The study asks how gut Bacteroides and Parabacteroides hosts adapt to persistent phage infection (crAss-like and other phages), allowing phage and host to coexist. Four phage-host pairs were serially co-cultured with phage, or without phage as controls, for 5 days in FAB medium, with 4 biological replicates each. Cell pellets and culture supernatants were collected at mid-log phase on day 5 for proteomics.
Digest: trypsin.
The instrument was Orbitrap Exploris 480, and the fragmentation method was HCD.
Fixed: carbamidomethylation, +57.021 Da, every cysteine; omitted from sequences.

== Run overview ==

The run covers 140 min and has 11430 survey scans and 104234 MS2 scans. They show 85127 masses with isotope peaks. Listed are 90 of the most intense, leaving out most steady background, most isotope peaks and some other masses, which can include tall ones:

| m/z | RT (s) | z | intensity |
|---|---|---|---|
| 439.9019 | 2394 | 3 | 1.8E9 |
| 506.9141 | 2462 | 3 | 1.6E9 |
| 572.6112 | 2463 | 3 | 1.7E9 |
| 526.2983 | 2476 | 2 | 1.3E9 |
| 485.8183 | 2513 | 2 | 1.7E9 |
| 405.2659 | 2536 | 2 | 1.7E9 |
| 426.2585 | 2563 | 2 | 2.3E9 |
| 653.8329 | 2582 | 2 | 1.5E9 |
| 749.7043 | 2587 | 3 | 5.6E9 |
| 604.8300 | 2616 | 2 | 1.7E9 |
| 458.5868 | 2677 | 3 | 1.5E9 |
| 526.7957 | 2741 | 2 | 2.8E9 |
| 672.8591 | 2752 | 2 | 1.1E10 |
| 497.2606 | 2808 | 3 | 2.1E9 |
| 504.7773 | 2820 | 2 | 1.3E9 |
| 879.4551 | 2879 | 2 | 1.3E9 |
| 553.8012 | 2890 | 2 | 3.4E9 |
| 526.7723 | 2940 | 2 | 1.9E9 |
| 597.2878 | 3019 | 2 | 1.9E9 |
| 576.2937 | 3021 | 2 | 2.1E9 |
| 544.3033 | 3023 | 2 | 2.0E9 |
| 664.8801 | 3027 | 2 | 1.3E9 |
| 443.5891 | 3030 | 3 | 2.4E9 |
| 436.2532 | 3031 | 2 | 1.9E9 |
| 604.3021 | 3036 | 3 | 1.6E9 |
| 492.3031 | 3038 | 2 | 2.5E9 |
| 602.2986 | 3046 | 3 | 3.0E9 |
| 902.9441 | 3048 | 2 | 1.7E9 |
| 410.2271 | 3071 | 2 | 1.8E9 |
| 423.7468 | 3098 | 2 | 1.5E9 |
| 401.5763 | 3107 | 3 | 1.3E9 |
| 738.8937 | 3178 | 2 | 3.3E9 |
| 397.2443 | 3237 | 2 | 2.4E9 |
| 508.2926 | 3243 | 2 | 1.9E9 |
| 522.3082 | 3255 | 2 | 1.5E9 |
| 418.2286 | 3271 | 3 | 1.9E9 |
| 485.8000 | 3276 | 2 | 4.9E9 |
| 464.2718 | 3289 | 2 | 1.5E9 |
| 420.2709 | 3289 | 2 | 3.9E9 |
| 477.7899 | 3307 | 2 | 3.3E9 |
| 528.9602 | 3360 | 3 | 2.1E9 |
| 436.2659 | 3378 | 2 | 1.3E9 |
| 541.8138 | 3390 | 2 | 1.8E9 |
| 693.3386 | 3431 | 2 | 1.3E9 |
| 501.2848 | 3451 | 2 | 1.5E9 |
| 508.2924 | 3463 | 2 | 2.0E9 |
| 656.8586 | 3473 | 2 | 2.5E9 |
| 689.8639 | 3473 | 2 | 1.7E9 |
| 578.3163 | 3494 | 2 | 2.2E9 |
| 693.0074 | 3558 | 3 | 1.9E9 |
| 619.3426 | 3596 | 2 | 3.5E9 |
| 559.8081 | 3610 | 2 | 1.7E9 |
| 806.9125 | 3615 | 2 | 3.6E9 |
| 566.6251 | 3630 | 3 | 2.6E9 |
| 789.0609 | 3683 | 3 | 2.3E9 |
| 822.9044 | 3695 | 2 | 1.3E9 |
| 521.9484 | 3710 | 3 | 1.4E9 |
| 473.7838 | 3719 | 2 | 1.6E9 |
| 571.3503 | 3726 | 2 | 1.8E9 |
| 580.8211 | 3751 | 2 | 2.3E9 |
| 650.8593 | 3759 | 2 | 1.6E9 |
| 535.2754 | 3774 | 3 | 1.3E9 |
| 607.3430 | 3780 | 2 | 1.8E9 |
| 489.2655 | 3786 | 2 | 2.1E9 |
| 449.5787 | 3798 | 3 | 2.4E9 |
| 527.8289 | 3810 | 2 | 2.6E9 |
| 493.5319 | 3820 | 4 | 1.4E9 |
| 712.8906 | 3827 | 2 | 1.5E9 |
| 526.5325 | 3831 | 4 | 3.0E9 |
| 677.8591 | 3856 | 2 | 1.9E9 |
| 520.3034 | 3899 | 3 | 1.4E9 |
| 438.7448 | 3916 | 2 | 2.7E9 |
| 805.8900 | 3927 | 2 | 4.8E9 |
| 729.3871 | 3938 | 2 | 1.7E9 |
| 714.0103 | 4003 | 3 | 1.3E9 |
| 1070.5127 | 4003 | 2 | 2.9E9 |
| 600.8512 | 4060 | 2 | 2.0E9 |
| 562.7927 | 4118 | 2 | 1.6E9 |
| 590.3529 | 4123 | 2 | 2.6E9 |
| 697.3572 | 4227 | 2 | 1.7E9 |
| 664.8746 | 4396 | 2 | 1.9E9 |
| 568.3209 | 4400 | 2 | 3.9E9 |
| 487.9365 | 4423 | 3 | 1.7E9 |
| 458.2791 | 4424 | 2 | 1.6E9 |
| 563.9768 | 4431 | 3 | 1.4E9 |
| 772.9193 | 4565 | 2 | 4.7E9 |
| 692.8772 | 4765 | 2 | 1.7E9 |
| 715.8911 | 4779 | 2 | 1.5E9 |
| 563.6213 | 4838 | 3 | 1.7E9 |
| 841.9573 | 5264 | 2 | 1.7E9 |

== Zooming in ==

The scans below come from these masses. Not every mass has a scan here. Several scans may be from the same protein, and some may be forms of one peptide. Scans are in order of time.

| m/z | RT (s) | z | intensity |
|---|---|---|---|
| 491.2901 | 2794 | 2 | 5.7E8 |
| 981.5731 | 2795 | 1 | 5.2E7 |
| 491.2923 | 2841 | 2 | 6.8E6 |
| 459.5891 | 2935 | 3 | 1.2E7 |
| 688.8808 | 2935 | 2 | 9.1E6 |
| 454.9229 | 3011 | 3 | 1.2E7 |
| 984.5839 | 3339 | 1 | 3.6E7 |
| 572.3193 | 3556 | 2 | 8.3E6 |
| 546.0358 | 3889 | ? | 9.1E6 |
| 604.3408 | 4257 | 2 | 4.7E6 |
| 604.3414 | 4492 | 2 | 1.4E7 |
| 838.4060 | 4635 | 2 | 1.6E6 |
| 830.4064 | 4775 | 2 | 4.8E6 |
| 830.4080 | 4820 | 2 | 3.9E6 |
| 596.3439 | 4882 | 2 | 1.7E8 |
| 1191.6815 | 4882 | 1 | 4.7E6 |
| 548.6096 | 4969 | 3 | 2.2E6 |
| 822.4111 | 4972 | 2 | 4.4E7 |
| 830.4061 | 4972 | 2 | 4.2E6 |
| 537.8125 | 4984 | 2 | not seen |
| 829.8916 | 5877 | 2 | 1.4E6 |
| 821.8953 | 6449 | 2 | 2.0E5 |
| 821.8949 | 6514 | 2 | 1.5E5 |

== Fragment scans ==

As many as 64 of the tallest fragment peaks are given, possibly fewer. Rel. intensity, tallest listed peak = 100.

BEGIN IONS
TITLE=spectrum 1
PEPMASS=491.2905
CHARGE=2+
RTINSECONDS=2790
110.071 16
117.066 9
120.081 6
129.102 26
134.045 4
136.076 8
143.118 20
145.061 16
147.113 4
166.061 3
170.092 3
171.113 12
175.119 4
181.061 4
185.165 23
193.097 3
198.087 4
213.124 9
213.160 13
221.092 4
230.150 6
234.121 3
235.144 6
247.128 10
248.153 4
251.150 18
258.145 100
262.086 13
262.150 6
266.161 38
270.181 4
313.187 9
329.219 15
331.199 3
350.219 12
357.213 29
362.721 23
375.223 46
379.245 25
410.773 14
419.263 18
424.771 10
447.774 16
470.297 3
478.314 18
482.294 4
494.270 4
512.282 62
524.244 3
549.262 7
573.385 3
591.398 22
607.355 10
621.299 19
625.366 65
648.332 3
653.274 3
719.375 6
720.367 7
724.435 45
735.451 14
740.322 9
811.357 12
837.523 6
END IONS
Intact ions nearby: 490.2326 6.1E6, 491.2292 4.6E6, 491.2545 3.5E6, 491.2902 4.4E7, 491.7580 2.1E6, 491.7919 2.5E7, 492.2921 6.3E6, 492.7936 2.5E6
Top hit: SGLVIHKLD (99%)
Protein: DUF1015 domain-containing protein (DWX27_20805, A0A412NXN6, Bacteroides intestinalis)
Peak assignments:
ion	m/z
immonium H	110.071
a2	117.066
y1	134.045
int GL-CO	143.118
b2	145.061
int GL	171.113
int LV-CO	185.165
int LV	213.160
a3	230.150
y2	247.128
int IH	251.150
b3	258.145
int HK	266.161
int GLV	270.181
y5^2	313.187
a4	329.219
int VIH	350.219
b4	357.213
y6^2	362.721
y3	375.223
int IHK	379.245
y7^2	419.263
b8^2	424.771
y8^2	447.774
b5	470.297
int VIHK	478.314
y4-H2O	494.270
y4	512.282
b6	607.355
y5	625.366
y6	724.435
b7	735.451
y7	837.523

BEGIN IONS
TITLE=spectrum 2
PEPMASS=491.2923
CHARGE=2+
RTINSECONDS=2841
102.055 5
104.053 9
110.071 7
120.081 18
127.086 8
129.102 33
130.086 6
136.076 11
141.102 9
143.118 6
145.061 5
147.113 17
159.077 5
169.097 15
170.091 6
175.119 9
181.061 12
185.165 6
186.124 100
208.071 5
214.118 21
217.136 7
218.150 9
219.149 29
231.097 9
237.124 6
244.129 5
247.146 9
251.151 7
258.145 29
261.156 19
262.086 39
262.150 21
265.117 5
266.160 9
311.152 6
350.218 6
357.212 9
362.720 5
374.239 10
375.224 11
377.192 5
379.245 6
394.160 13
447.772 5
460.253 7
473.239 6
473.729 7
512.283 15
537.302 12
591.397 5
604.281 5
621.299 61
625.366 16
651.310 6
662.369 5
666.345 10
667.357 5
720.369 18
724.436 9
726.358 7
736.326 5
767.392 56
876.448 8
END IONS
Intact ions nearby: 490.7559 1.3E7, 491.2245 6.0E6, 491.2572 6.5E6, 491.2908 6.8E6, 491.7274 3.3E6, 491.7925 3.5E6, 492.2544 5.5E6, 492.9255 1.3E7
Same precursor as scan 1. Shared peaks include scan 1's b3, b4, y3, y4, y5, y6, y6^2 and y8^2.
Top hit: SGLVIHKLD (90%)
Protein: DUF1015 domain-containing protein (DWX27_20805, A0A412NXN6, Bacteroides intestinalis)
Peak assignments:
ion	m/z
immonium H	110.071
b2	145.061
b3	258.145
b4	357.212
y6^2	362.720
y3	375.224
y8^2	447.772
y4	512.283
y5	625.366
y6	724.436
Probably co-isolated: NVTEYLNK/2 at m/z 490.76, with y1 147.113, b2 214.118, y2 261.156, y3 374.239, y4 537.302, y5 666.345, y6 767.392

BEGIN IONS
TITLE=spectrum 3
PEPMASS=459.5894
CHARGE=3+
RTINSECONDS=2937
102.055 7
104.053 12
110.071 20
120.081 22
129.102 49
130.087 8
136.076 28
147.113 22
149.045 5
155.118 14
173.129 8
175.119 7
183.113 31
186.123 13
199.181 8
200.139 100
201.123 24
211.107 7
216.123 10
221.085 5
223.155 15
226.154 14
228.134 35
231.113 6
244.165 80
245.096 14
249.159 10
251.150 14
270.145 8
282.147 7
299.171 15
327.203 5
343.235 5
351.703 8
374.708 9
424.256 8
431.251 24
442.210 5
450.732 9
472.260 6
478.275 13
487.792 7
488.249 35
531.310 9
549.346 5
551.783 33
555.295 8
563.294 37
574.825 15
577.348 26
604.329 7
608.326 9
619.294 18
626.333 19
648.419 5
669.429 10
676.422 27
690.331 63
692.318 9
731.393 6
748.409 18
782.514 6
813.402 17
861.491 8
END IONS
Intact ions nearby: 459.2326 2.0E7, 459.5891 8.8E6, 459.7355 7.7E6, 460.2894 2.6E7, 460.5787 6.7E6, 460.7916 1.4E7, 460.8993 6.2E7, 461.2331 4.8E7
Top hit: EVSSILGKPQYR (99%)
Protein: SmpA / OmlA family protein (BILFYP9_01750, A0A6N2TXU0, Bacteroides intestinalis)
Peak assignments:
ion	m/z
a1	102.055
immonium Y	136.076
y1	175.119
a2	201.123
b2-H2O	211.107
y4^2	282.147
y6^2	374.708
y7^2	431.251
y8^2	487.792
y9^2	531.310
y4	563.294
y10^2	574.825
y6-NH3	731.393
y6	748.409
y7	861.491
Probably co-isolated: HINLVVPK/2 at m/z 460.29, with y1 147.113, y2 244.165, b2 251.150, y3 343.235, b4 478.275, b5 577.348, y6 669.429, y7 782.514

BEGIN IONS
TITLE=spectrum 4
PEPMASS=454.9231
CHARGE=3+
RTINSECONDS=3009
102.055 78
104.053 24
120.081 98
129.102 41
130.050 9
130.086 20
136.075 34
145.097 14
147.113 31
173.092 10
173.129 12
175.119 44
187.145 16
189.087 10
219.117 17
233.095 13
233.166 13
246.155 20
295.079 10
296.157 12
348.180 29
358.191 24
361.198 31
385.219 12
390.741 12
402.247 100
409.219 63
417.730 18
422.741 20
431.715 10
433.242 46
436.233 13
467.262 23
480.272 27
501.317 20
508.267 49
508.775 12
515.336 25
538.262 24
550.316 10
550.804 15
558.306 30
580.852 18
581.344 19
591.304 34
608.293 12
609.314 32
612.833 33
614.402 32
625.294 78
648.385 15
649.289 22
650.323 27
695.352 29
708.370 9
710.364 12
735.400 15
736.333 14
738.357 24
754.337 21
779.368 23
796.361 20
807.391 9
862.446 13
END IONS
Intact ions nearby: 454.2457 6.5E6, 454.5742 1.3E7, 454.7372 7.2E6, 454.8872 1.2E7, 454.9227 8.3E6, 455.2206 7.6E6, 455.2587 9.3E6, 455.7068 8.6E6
Top hit: SDKRIDFVGGIR (90%)
Protein: DUF1015 domain-containing protein (DWX27_20805, A0A412NXN6, Bacteroides intestinalis)
Peak assignments:
ion	m/z
immonium F	120.081
y1	175.119
b6^2	358.191
y4-NH3	385.219
y4	402.247
y5	501.317
y10^2	580.852
y6	648.385
b7	862.446
Probably co-isolated: RFGFTESEYAR/3 at m/z 454.89, with y2 246.155, b3 361.198, y3 409.219, b4 508.267, y4 538.262, b5 609.314, y5 625.294, b6 738.357, y6 754.337

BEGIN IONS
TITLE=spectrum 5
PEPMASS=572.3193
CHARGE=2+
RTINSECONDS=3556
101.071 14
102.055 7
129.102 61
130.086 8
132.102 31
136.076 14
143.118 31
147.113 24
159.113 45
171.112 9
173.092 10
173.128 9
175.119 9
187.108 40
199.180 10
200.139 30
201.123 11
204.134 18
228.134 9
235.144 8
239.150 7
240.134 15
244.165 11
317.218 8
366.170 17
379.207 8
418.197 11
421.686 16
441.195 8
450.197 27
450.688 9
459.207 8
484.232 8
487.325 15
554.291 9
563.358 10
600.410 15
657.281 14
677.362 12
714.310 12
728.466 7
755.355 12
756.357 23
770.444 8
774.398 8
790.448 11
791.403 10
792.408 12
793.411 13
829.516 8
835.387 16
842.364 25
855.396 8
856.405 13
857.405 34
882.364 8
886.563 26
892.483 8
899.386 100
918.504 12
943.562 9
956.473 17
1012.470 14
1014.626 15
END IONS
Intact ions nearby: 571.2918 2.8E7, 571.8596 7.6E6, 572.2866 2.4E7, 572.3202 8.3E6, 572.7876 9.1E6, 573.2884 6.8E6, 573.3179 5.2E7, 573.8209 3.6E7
Top hit: EANTQLGLLGK (90%)
Protein: SWIM-type domain-containing protein (DWX27_03840, A0AAQ0LR54, Bacteroides intestinalis)
Peak assignments:
ion	m/z
immonium Q	101.071
a1	102.055
y1-H2O	129.102
y1-NH3	130.086
y1	147.113
a2	173.092
y2-NH3	187.108
y2	204.134
y5^2	244.165
y3	317.218
y5	487.325
y6	600.410
y7	728.466
y8	829.516
y9	943.562
Probably co-isolated: VAHAMM[+15.9949]GQGII/2 at m/z 572.29, with y1 132.102, b2 171.112, b4 379.207, b6 657.281, b7 714.310, b8 842.364, b9 899.386, b10 1012.470

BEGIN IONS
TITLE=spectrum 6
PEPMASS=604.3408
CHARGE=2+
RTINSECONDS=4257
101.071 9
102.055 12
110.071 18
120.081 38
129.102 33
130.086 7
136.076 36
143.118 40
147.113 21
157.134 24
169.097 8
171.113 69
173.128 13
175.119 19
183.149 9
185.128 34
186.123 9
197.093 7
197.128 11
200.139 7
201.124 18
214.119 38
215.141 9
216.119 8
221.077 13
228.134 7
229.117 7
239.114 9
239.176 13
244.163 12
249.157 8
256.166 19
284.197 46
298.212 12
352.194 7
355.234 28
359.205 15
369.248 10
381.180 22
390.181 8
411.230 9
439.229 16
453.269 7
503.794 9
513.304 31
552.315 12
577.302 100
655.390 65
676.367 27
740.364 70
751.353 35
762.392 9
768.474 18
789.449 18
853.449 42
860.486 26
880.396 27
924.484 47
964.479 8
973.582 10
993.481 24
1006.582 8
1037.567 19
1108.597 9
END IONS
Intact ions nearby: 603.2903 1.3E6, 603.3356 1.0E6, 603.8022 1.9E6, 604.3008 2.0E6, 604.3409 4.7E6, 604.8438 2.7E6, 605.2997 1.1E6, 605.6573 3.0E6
Top hit: VALALYPVSM[+15.9949]K (99%)
Protein: DUF1015 domain-containing protein (DWX27_20805, A0A412NXN6, Bacteroides intestinalis)
Peak assignments:
ion	m/z
y1-H2O	129.102
y1-NH3	130.086
immonium Y	136.076
a2	143.118
y1	147.113
int AL-CO	157.134
b2	171.113
int AL	185.128
int PV	197.128
int ALA	256.166
b3	284.197
int LAL	298.212
b4	355.234
int ALAL	369.248
y3	381.180
y5-CH4SO	513.304
y5	577.302
y6-CH4SO	676.367
y6	740.364
y7-CH4SO	789.449
y7	853.449
y8-CH4SO	860.486
y8	924.484
y9	1037.567
y10	1108.597
Probably co-isolated: VNLEFNMPSR/2 at m/z 603.80, with y1 175.119, b2 214.119, y3 359.205, y6 751.353, y7 880.396, y8 993.481

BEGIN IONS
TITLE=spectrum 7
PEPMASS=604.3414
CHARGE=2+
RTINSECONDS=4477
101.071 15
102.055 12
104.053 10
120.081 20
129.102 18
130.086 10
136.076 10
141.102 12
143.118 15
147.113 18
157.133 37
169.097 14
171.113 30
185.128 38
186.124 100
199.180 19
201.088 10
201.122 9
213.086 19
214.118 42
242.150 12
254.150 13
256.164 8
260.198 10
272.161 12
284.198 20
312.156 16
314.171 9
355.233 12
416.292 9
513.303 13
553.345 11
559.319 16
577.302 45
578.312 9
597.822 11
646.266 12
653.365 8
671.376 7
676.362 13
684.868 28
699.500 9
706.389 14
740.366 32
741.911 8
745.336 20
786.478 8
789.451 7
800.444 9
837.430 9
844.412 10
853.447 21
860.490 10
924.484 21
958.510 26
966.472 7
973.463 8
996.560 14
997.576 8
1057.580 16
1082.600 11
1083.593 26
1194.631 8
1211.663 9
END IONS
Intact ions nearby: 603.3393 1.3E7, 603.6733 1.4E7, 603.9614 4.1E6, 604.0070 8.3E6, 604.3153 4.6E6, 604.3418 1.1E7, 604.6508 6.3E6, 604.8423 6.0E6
Same precursor as scan 6, but 4 min later. The peaks in common include that scan's b2, b3, b4, y1, y5, y6, y7 and y8.
Top hit: VALALYPVSM[+15.9949]K (99%)
Protein: DUF1015 domain-containing protein (DWX27_20805, A0A412NXN6, Bacteroides intestinalis)
Peak assignments:
ion	m/z
immonium M	104.053
y1-H2O	129.102
y1-NH3	130.086
immonium Y	136.076
a2	143.118
y1	147.113
b2	171.113
int ALA	256.164
b3	284.198
b4	355.233
y5-CH4SO	513.303
y5	577.302
y6-CH4SO	676.362
y6	740.366
y7-CH4SO	789.451
y7	853.447
y8-CH4SO	860.490
y8	924.484
b10-CH4SO	997.576
Probably co-isolated: KGESEDVVEMFGNQLK/3 at m/z 603.96, with b2 186.124, y2 260.198, y5 559.319, b6 646.266, y6 706.389, b7 745.336, y7 837.430, y8 966.472

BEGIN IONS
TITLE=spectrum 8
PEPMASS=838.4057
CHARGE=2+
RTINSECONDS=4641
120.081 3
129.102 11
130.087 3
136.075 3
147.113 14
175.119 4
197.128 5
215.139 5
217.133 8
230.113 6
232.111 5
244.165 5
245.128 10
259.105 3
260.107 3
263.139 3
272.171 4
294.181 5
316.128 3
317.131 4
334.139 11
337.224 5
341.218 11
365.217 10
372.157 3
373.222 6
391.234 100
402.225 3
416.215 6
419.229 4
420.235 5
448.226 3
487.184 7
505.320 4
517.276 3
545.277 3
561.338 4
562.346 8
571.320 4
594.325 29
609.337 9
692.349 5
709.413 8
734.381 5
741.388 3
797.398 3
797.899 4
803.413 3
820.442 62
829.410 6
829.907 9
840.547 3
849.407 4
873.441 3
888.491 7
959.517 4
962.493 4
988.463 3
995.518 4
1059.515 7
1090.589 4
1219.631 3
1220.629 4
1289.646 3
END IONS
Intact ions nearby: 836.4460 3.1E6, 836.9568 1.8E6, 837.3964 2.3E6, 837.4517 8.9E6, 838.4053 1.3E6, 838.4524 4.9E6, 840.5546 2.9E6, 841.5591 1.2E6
Top hit: QLM[+15.9949]DIADTGNIM[+15.9949]PPK (90%)
Protein: DUF1015 domain-containing protein (DWX27_20805, A0A412NXN6, Bacteroides intestinalis)
Peak assignments:
ion	m/z
y1-H2O	129.102
y1-NH3	130.087
y1	147.113
y2	244.165
y3	341.218
b3-NH3	372.157
b4-NH3	487.184
y8	873.441
y10-CH4SO	995.518
y10	1059.515

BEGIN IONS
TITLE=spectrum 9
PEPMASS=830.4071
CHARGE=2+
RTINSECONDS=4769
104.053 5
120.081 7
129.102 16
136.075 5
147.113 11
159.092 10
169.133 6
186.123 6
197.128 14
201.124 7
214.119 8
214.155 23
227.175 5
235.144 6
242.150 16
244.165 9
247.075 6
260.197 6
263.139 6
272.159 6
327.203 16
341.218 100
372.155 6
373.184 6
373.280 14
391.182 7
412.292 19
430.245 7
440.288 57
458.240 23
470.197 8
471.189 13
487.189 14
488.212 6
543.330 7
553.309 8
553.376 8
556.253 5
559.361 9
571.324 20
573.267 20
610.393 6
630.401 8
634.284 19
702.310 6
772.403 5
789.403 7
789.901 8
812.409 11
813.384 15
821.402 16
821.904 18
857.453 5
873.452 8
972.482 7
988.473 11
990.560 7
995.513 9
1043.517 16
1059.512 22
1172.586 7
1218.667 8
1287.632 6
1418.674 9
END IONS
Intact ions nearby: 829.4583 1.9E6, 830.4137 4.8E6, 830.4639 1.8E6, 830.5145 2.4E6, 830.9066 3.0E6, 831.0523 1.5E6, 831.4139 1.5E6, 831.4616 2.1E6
Compared with scan 8, this peptide measures about 16.00 Da lighter. The peaks in common include scan 8's y1, y2, y3, y8 and y10.
Top hit: QLMDIADTGNIM[+15.9949]PPK (99%)
Protein: DUF1015 domain-containing protein (DWX27_20805, A0A412NXN6, Bacteroides intestinalis)
Peak assignments:
ion	m/z
immonium M	104.053
y1-H2O	129.102
y1	147.113
a2	214.155
b2	242.150
y2	244.165
y3	341.218
b3	373.184
b4-NH3	471.189
b4	488.212
y7	772.403
precursor-H2O^2	821.402
precursor-NH3^2	821.904
y8	873.452
y9	988.473
y10-CH4SO	995.513
y10	1059.512
y11	1172.586
y12	1287.632
y13	1418.674

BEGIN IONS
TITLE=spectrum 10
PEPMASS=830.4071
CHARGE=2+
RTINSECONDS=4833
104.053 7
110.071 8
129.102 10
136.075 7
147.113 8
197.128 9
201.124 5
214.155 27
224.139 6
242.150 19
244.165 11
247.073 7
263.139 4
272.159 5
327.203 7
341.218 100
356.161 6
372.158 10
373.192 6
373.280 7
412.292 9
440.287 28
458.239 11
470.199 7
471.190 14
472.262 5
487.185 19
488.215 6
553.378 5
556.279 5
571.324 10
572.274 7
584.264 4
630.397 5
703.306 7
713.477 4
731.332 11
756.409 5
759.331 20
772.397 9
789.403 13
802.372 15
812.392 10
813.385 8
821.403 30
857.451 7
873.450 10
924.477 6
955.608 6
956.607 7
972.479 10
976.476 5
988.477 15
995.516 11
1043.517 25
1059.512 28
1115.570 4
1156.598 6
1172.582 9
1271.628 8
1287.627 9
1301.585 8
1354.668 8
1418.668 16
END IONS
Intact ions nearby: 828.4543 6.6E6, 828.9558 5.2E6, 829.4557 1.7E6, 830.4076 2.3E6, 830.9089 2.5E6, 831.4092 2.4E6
The same precursor as scan 9. The peaks in common include scan 9's y2, y3, y7, y8, y9, y10, y12 and y13.
Top hit: QLMDIADTGNIM[+15.9949]PPK (98%)
Protein: DUF1015 domain-containing protein (DWX27_20805, A0A412NXN6, Bacteroides intestinalis)
Peak assignments:
ion	m/z
immonium M	104.053
y1-H2O	129.102
y1	147.113
a2	214.155
b2-H2O	224.139
b2	242.150
y2	244.165
int MD	247.073
y3	341.218
b3-NH3	356.161
b3	373.192
b4-NH3	471.190
b4	488.215
y7	772.397
precursor-H2O^2	821.403
y8	873.450
y9-CH4SO	924.477
y9	988.477
y10-CH4SO	995.516
y10	1059.512
y12	1287.627
b12-H2O	1301.585
y13-CH4SO	1354.668
y13	1418.668

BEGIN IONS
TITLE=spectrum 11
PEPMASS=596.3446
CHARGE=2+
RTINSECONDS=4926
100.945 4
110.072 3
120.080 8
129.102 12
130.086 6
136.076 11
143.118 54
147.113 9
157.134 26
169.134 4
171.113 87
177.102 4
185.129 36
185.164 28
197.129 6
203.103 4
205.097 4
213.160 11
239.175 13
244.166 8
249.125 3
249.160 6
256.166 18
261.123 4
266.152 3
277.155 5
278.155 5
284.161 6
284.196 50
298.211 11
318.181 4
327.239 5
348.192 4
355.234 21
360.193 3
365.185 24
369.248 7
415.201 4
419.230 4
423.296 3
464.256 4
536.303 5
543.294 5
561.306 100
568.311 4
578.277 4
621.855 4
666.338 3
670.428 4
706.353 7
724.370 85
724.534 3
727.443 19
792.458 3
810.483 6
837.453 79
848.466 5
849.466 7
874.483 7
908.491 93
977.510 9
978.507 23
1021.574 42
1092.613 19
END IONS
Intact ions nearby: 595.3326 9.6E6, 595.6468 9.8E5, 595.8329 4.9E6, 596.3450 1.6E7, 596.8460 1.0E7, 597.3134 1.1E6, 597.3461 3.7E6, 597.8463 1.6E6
Compared with scan 6, the neutral mass is about 15.99 Da lighter. Recurring here: scan 6's b2, b3, b4 and y1. Shifted by that mass: scan 6's y3 to 365.185, y5 to 561.306, y6 to 724.370, y7 to 837.453, y8 to 908.491.
Top hit: VALALYPVSMK (99%)
Protein: DUF1015 domain-containing protein (DWX27_20805, A0A412NXN6, Bacteroides intestinalis)
Peak assignments:
ion	m/z
y1-H2O	129.102
y1-NH3	130.086
immonium Y	136.076
a2	143.118
y1	147.113
int AL-CO	157.134
int PV-CO	169.134
b2	171.113
int AL	185.129
int PV	197.129
int LY-CO	249.160
int ALA	256.166
y2-NH3	261.123
int PVS-H2O	266.152
int LY	277.155
y2	278.155
int PVS	284.161
b3	284.196
int LAL	298.211
a4	327.239
int ALY	348.192
b4	355.234
int YPV	360.193
y3	365.185
int ALAL	369.248
int PVSM	415.201
y7^2	419.230
y4	464.256
y5-H2O	543.294
y5	561.306
y6-H2O	706.353
y6	724.370
y7	837.453
y8	908.491
y9	1021.574
y10	1092.613

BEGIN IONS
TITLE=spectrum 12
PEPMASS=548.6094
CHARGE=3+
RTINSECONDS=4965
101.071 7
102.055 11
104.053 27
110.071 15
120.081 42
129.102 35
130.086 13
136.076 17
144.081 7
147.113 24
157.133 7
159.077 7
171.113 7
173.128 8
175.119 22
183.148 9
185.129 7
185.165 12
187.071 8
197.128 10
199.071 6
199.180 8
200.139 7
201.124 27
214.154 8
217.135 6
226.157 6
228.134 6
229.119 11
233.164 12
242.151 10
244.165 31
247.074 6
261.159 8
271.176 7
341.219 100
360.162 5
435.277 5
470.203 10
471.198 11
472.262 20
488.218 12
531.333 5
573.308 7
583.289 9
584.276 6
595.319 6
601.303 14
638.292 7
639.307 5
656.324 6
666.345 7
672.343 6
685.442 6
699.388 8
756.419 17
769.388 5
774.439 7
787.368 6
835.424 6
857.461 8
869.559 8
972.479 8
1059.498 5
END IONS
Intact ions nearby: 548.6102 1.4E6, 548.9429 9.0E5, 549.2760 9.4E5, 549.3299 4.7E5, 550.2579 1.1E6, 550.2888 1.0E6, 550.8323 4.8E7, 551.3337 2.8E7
Against scan 9, the neutral mass is about 15.99 Da lighter. Recurring here: that scan's b2, b4, y1, y2 and y3. Shifted by that mass: scan 9's y7 to 756.419, y8 to 857.461, y9 to 972.479.
Top hit: QLMDIADTGNIMPPK (99%)
Protein: DUF1015 domain-containing protein (DWX27_20805, A0A412NXN6, Bacteroides intestinalis)
Peak assignments:
ion	m/z
a1	101.071
immonium M	104.053
y1-H2O	129.102
y1-NH3	130.086
y1	147.113
int IA-CO	157.133
int TG	159.077
y3^2	171.113
int IA	185.129
int AD	187.071
int NI-CO	200.139
int DI-CO	201.124
a2	214.154
y2-H2O	226.157
int NI	228.134
int DI	229.119
b2	242.151
y2	244.165
int MD	247.074
y3	341.219
int LMD	360.162
b4-H2O	470.203
b4-NH3	471.198
y4	472.262
b4	488.218
a5	573.308
b5-H2O	583.289
b5-NH3	584.276
b5	601.303
b6	672.343
y6	699.388
y7	756.419
b7	787.368
y8	857.461
y9	972.479
b10	1059.498

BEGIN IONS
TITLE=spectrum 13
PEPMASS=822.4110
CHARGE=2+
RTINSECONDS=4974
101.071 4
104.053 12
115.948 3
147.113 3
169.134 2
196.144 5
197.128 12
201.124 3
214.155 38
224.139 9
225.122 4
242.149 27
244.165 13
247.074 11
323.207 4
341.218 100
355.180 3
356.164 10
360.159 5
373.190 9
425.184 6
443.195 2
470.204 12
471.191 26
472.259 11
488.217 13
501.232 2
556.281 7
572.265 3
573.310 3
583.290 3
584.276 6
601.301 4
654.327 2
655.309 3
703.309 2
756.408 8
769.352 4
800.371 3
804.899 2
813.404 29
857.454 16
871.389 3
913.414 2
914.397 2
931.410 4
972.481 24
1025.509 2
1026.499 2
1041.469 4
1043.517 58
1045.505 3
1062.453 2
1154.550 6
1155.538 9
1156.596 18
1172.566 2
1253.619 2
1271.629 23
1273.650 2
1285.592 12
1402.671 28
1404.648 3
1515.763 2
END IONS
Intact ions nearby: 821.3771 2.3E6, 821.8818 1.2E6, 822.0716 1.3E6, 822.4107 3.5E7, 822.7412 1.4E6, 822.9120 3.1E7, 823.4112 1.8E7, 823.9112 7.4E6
The same neutral mass as scan 12, at another charge and at about the same time. Shared peaks include scan 12's b5, y1, y2, y3, y4, y7, y8 and y9.
Top hit: QLMDIADTGNIMPPK (99%)
Protein: DUF1015 domain-containing protein (DWX27_20805, A0A412NXN6, Bacteroides intestinalis)
Peak assignments:
ion	m/z
a1	101.071
immonium M	104.053
y1	147.113
a2	214.155
b2-H2O	224.139
b2-NH3	225.122
b2	242.149
y2	244.165
int MD	247.074
y3-H2O	323.207
y3	341.218
b3-H2O	355.180
b3-NH3	356.164
int LMD	360.159
b3	373.190
b4-H2O	470.204
b4-NH3	471.191
y4	472.259
b4	488.217
a5	573.310
b5-H2O	583.290
b5-NH3	584.276
b5	601.301
b6-H2O	654.327
b6-NH3	655.309
y7	756.408
b7-H2O	769.352
precursor-H2O^2	813.404
y8	857.454
b8-NH3	871.389
y9	972.481
y10-H2O	1025.509
y10-NH3	1026.499
b10-H2O	1041.469
y10	1043.517
b11-H2O	1154.550
b11-NH3	1155.538
y11	1156.596
b11	1172.566
y12-H2O	1253.619
y12	1271.629
b12-H2O	1285.592
y13	1402.671
y14	1515.763

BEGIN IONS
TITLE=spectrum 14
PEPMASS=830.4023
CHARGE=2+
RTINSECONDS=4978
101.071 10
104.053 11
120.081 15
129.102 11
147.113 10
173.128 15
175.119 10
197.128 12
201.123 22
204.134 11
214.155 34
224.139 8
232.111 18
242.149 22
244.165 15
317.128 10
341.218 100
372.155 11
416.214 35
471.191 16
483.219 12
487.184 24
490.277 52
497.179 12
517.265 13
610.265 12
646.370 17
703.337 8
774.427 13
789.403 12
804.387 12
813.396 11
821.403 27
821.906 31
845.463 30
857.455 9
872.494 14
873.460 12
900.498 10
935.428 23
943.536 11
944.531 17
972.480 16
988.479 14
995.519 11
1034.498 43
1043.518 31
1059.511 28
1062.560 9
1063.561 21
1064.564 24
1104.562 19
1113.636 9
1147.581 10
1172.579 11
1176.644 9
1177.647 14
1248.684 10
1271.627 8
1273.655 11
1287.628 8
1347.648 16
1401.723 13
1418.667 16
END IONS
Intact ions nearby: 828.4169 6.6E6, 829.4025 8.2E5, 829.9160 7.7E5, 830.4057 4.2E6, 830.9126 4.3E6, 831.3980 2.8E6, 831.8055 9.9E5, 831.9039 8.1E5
Same precursor as scan 9, but 3 min later. A modification may sit on another residue here, which would move the fragments between the two sites. The peaks in common include scan 9's b2, y1, y2, y3 and y13.
Top hit: QLM[+15.9949]DIADTGNIMPPK (75%); QLMDIADTGNIM[+15.9949]PPK (15%)
These differ only in where the modification sits.
Protein: DUF1015 domain-containing protein (DWX27_20805, A0A412NXN6, Bacteroides intestinalis)
Peak assignments for the first candidate:
ion	m/z
a1	101.071
immonium M	104.053
y1-H2O	129.102
y1	147.113
a2	214.155
b2-H2O	224.139
b2	242.149
y2	244.165
y3	341.218
b3-NH3	372.155
b4-NH3	487.184
precursor-H2O^2	821.403
precursor-H2O^2 13C	821.906
y8	857.455
y9	972.480
y10	1043.518
y12	1271.627
y13	1418.667
Probably co-isolated: CVGACGLAPVVMIGEK/2 at m/z 830.92, with b3 317.128, y8 872.494, y11 1113.636, y12 1273.655, y14 1401.723

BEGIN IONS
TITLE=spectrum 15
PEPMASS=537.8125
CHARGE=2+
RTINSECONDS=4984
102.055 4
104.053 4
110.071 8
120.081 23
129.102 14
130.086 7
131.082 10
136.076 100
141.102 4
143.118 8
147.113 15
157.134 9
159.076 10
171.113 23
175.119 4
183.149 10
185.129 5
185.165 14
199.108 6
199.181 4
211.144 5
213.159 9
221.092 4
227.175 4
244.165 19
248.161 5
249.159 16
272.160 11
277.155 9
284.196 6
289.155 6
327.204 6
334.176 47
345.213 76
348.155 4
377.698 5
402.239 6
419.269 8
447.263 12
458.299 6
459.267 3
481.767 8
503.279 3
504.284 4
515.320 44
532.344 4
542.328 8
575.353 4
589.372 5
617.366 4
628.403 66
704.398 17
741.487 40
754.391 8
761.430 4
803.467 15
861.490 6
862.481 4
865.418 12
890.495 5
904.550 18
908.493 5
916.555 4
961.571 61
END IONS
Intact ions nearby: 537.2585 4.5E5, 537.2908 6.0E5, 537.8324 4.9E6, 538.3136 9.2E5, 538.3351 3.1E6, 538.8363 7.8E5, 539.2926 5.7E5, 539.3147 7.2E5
Top hit: SALVEAFLPK (99%)
Protein: SWIM-type domain-containing protein (DWX27_03840, A0AAQ0LR54, Bacteroides intestinalis)
Peak assignments:
ion	m/z
immonium E	102.055
immonium F	120.081
y1-H2O	129.102
y1-NH3	130.086
a2	131.082
y1	147.113
b2	159.076
y2	244.165
b3	272.160
y7^2	402.239
y5	575.353
y6	704.398
y7	803.467
y8	916.555
Probably co-isolated: IGYLLGLPTK/2 at m/z 537.83, with b2 171.113, y2 248.161, b3 334.176, y3 345.213, b4 447.263, y4 458.299, y5 515.320, b6 617.366, y6 628.403, y7 741.487, y8 904.550, y9 961.571

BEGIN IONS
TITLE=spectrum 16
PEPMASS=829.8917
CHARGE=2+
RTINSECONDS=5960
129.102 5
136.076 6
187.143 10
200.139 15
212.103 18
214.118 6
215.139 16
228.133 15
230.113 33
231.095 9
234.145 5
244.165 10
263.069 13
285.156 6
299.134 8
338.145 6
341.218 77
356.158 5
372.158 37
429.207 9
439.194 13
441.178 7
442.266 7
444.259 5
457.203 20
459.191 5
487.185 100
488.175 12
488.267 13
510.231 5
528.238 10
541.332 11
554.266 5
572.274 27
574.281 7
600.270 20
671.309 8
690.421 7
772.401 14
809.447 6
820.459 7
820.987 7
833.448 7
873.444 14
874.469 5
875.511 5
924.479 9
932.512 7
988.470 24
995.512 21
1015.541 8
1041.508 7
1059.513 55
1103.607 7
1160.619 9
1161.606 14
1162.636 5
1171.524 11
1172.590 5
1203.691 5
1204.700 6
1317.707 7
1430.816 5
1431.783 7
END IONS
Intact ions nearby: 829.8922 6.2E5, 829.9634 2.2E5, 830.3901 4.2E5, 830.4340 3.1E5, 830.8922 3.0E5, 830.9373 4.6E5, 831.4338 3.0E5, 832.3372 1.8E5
Relative to scan 9, this peptide measures about 1.03 Da lighter. Shared peaks include that scan's y2, y3, y7, y8, y9, y10 and y11. Moved by the same mass: that scan's b3 to 372.158, b4 to 487.185.
Top hit: [-17.0265]-QLM[+15.9949]DIADTGNIM[+15.9949]PPK (99%)
Protein: DUF1015 domain-containing protein (DWX27_20805, A0A412NXN6, Bacteroides intestinalis)
Peak assignments:
ion	m/z
y1-H2O	129.102
int NI-CO	200.139
int NI	228.133
y2	244.165
int M[+15.9949]D	263.069
int GNI	285.156
y3	341.218
b3	372.158
a4	459.191
b4	487.185
a5	572.274
b5	600.270
b6	671.309
y7	772.401
y8-CH4SO	809.447
y8	873.444
y9-CH4SO	924.479
y9	988.470
y10-CH4SO	995.512
y10-H2O	1041.508
y10	1059.513
b11	1171.524
y11	1172.590

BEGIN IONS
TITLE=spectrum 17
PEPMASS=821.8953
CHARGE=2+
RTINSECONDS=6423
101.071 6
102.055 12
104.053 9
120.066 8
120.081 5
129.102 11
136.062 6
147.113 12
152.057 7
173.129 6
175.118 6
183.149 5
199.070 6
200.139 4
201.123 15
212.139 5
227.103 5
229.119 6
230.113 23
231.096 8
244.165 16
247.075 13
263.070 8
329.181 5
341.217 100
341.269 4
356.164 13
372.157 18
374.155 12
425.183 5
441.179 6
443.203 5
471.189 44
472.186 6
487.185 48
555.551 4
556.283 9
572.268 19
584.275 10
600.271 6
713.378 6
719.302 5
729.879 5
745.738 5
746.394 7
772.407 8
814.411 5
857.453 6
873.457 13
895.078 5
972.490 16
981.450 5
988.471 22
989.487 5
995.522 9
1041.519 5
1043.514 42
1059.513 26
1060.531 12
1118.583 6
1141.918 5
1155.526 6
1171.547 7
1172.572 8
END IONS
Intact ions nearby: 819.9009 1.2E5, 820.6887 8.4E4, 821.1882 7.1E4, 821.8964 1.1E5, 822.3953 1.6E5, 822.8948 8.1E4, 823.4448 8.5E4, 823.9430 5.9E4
Compared with scan 16, this peptide measures about 15.99 Da lighter. The peaks in common include that scan's y2, y3, y7, y8, y9 and y10. Moved by the same mass: scan 16's b3 to 356.164, b4 to 471.189, b5 to 584.275, b11 to 1155.526.
Top hit: [-17.0265]-QLMDIADTGNIM[+15.9949]PPK (98%)
Protein: DUF1015 domain-containing protein (DWX27_20805, A0A412NXN6, Bacteroides intestinalis)
Peak assignments:
ion	m/z
immonium Q	101.071
immonium M	104.053
y1-H2O	129.102
y1	147.113
y2	244.165
y3	341.217
b3	356.164
b4	471.189
a5	556.283
b5	584.275
y7	772.407
y8	873.457
y9	988.471
y10	1059.513
b11	1155.526

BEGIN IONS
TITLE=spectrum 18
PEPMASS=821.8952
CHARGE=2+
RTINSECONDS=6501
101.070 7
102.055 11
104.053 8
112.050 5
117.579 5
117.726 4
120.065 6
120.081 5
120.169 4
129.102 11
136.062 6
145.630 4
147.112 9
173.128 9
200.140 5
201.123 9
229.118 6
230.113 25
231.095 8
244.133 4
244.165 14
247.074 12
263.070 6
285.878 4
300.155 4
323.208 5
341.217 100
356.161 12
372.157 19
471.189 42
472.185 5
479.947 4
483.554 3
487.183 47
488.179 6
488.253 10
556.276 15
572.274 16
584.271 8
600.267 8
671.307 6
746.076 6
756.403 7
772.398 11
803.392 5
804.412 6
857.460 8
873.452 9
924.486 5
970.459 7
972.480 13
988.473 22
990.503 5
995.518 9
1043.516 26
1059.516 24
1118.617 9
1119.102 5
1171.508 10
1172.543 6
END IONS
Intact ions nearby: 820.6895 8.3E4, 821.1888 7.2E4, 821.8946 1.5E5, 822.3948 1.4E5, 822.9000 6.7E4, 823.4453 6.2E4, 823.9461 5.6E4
Same precursor as scan 17. Recurring here: scan 17's b5, y1, y2, y3, y7, y8, y9 and y10.
Top hit: [-17.0265]-QLMDIADTGNIM[+15.9949]PPK (90%); [-17.0265]-QLM[+15.9949]DIADTGNIMPPK (5%)
These differ only in where the modification sits.
Protein: DUF1015 domain-containing protein (DWX27_20805, A0A412NXN6, Bacteroides intestinalis)
Peak assignments for the first candidate:
ion	m/z
immonium Q	101.070
immonium M	104.053
y1-H2O	129.102
y1	147.112
int DI-CO	201.123
int DI	229.118
y2	244.165
int MD	247.074
int DIA	300.155
y3-H2O	323.208
y3	341.217
b3	356.161
b4	471.189
y4	488.253
a5	556.276
b5	584.271
y7	772.398
y8	873.452
y9-H2O	970.459
y9	988.473
y10-CH4SO	995.518
y10	1059.516

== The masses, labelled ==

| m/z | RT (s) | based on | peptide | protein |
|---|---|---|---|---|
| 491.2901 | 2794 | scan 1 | SGLVIHKLD | DUF1015 domain-containing protein (A0A412NXN6) |
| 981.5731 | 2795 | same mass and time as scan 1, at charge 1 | SGLVIHKLD | DUF1015 domain-containing protein (A0A412NXN6) |
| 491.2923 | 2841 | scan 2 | SGLVIHKLD | DUF1015 domain-containing protein (A0A412NXN6) |
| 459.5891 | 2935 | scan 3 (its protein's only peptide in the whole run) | EVSSILGKPQYR | SmpA / OmlA family protein (A0A6N2TXU0) (rests on one peptide) |
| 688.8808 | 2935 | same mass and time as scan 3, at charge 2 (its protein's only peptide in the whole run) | EVSSILGKPQYR | SmpA / OmlA family protein (A0A6N2TXU0) (rests on one peptide) |
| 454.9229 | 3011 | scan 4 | SDKRIDFVGGIR | DUF1015 domain-containing protein (A0A412NXN6) |
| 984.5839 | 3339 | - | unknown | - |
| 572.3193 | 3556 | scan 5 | EANTQLGLLGK | SWIM-type domain-containing protein (A0AAQ0LR54) |
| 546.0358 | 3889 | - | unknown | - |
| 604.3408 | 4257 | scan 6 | VALALYPVSM[+15.9949]K | DUF1015 domain-containing protein (A0A412NXN6) |
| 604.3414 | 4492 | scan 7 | VALALYPVSM[+15.9949]K | DUF1015 domain-containing protein (A0A412NXN6) |
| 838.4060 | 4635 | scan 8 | QLM[+15.9949]DIADTGNIM[+15.9949]PPK | DUF1015 domain-containing protein (A0A412NXN6) |
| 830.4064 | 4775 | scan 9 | QLMDIADTGNIM[+15.9949]PPK | DUF1015 domain-containing protein (A0A412NXN6) |
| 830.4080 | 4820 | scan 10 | QLMDIADTGNIM[+15.9949]PPK | DUF1015 domain-containing protein (A0A412NXN6) |
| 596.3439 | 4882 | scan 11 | VALALYPVSMK | DUF1015 domain-containing protein (A0A412NXN6) |
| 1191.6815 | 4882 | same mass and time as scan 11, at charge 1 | VALALYPVSMK | DUF1015 domain-containing protein (A0A412NXN6) |
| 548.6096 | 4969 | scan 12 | QLMDIADTGNIMPPK | DUF1015 domain-containing protein (A0A412NXN6) |
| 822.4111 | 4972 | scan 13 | QLMDIADTGNIMPPK | DUF1015 domain-containing protein (A0A412NXN6) |
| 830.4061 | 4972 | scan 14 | QLM[+15.9949]DIADTGNIMPPK (site uncertain) | DUF1015 domain-containing protein (A0A412NXN6) |
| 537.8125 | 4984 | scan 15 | SALVEAFLPK | SWIM-type domain-containing protein (A0AAQ0LR54) |
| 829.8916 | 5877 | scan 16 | [-17.0265]-QLM[+15.9949]DIADTGNIM[+15.9949]PPK | DUF1015 domain-containing protein (A0A412NXN6) |
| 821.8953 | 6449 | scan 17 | [-17.0265]-QLMDIADTGNIM[+15.9949]PPK | DUF1015 domain-containing protein (A0A412NXN6) |
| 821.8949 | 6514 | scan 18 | [-17.0265]-QLMDIADTGNIM[+15.9949]PPK (site uncertain) | DUF1015 domain-containing protein (A0A412NXN6) |

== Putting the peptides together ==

- Scans 1, 2, 4, 6, 7, 8, 9, 10, 11, 12, 13, 14, 16, 17 and 18: 4 peptides of DUF1015 domain-containing protein (DWX27_20805, A0A412NXN6, Bacteroides intestinalis). These scans cover residues 345-356, 372-397 and 407-415 of its 415 residues.
- Scans 5 and 15: 2 peptides of SWIM-type domain-containing protein (DWX27_03840, A0AAQ0LR54, Bacteroides intestinalis). These scans cover residues 99-109 and 148-157 of its 582 residues.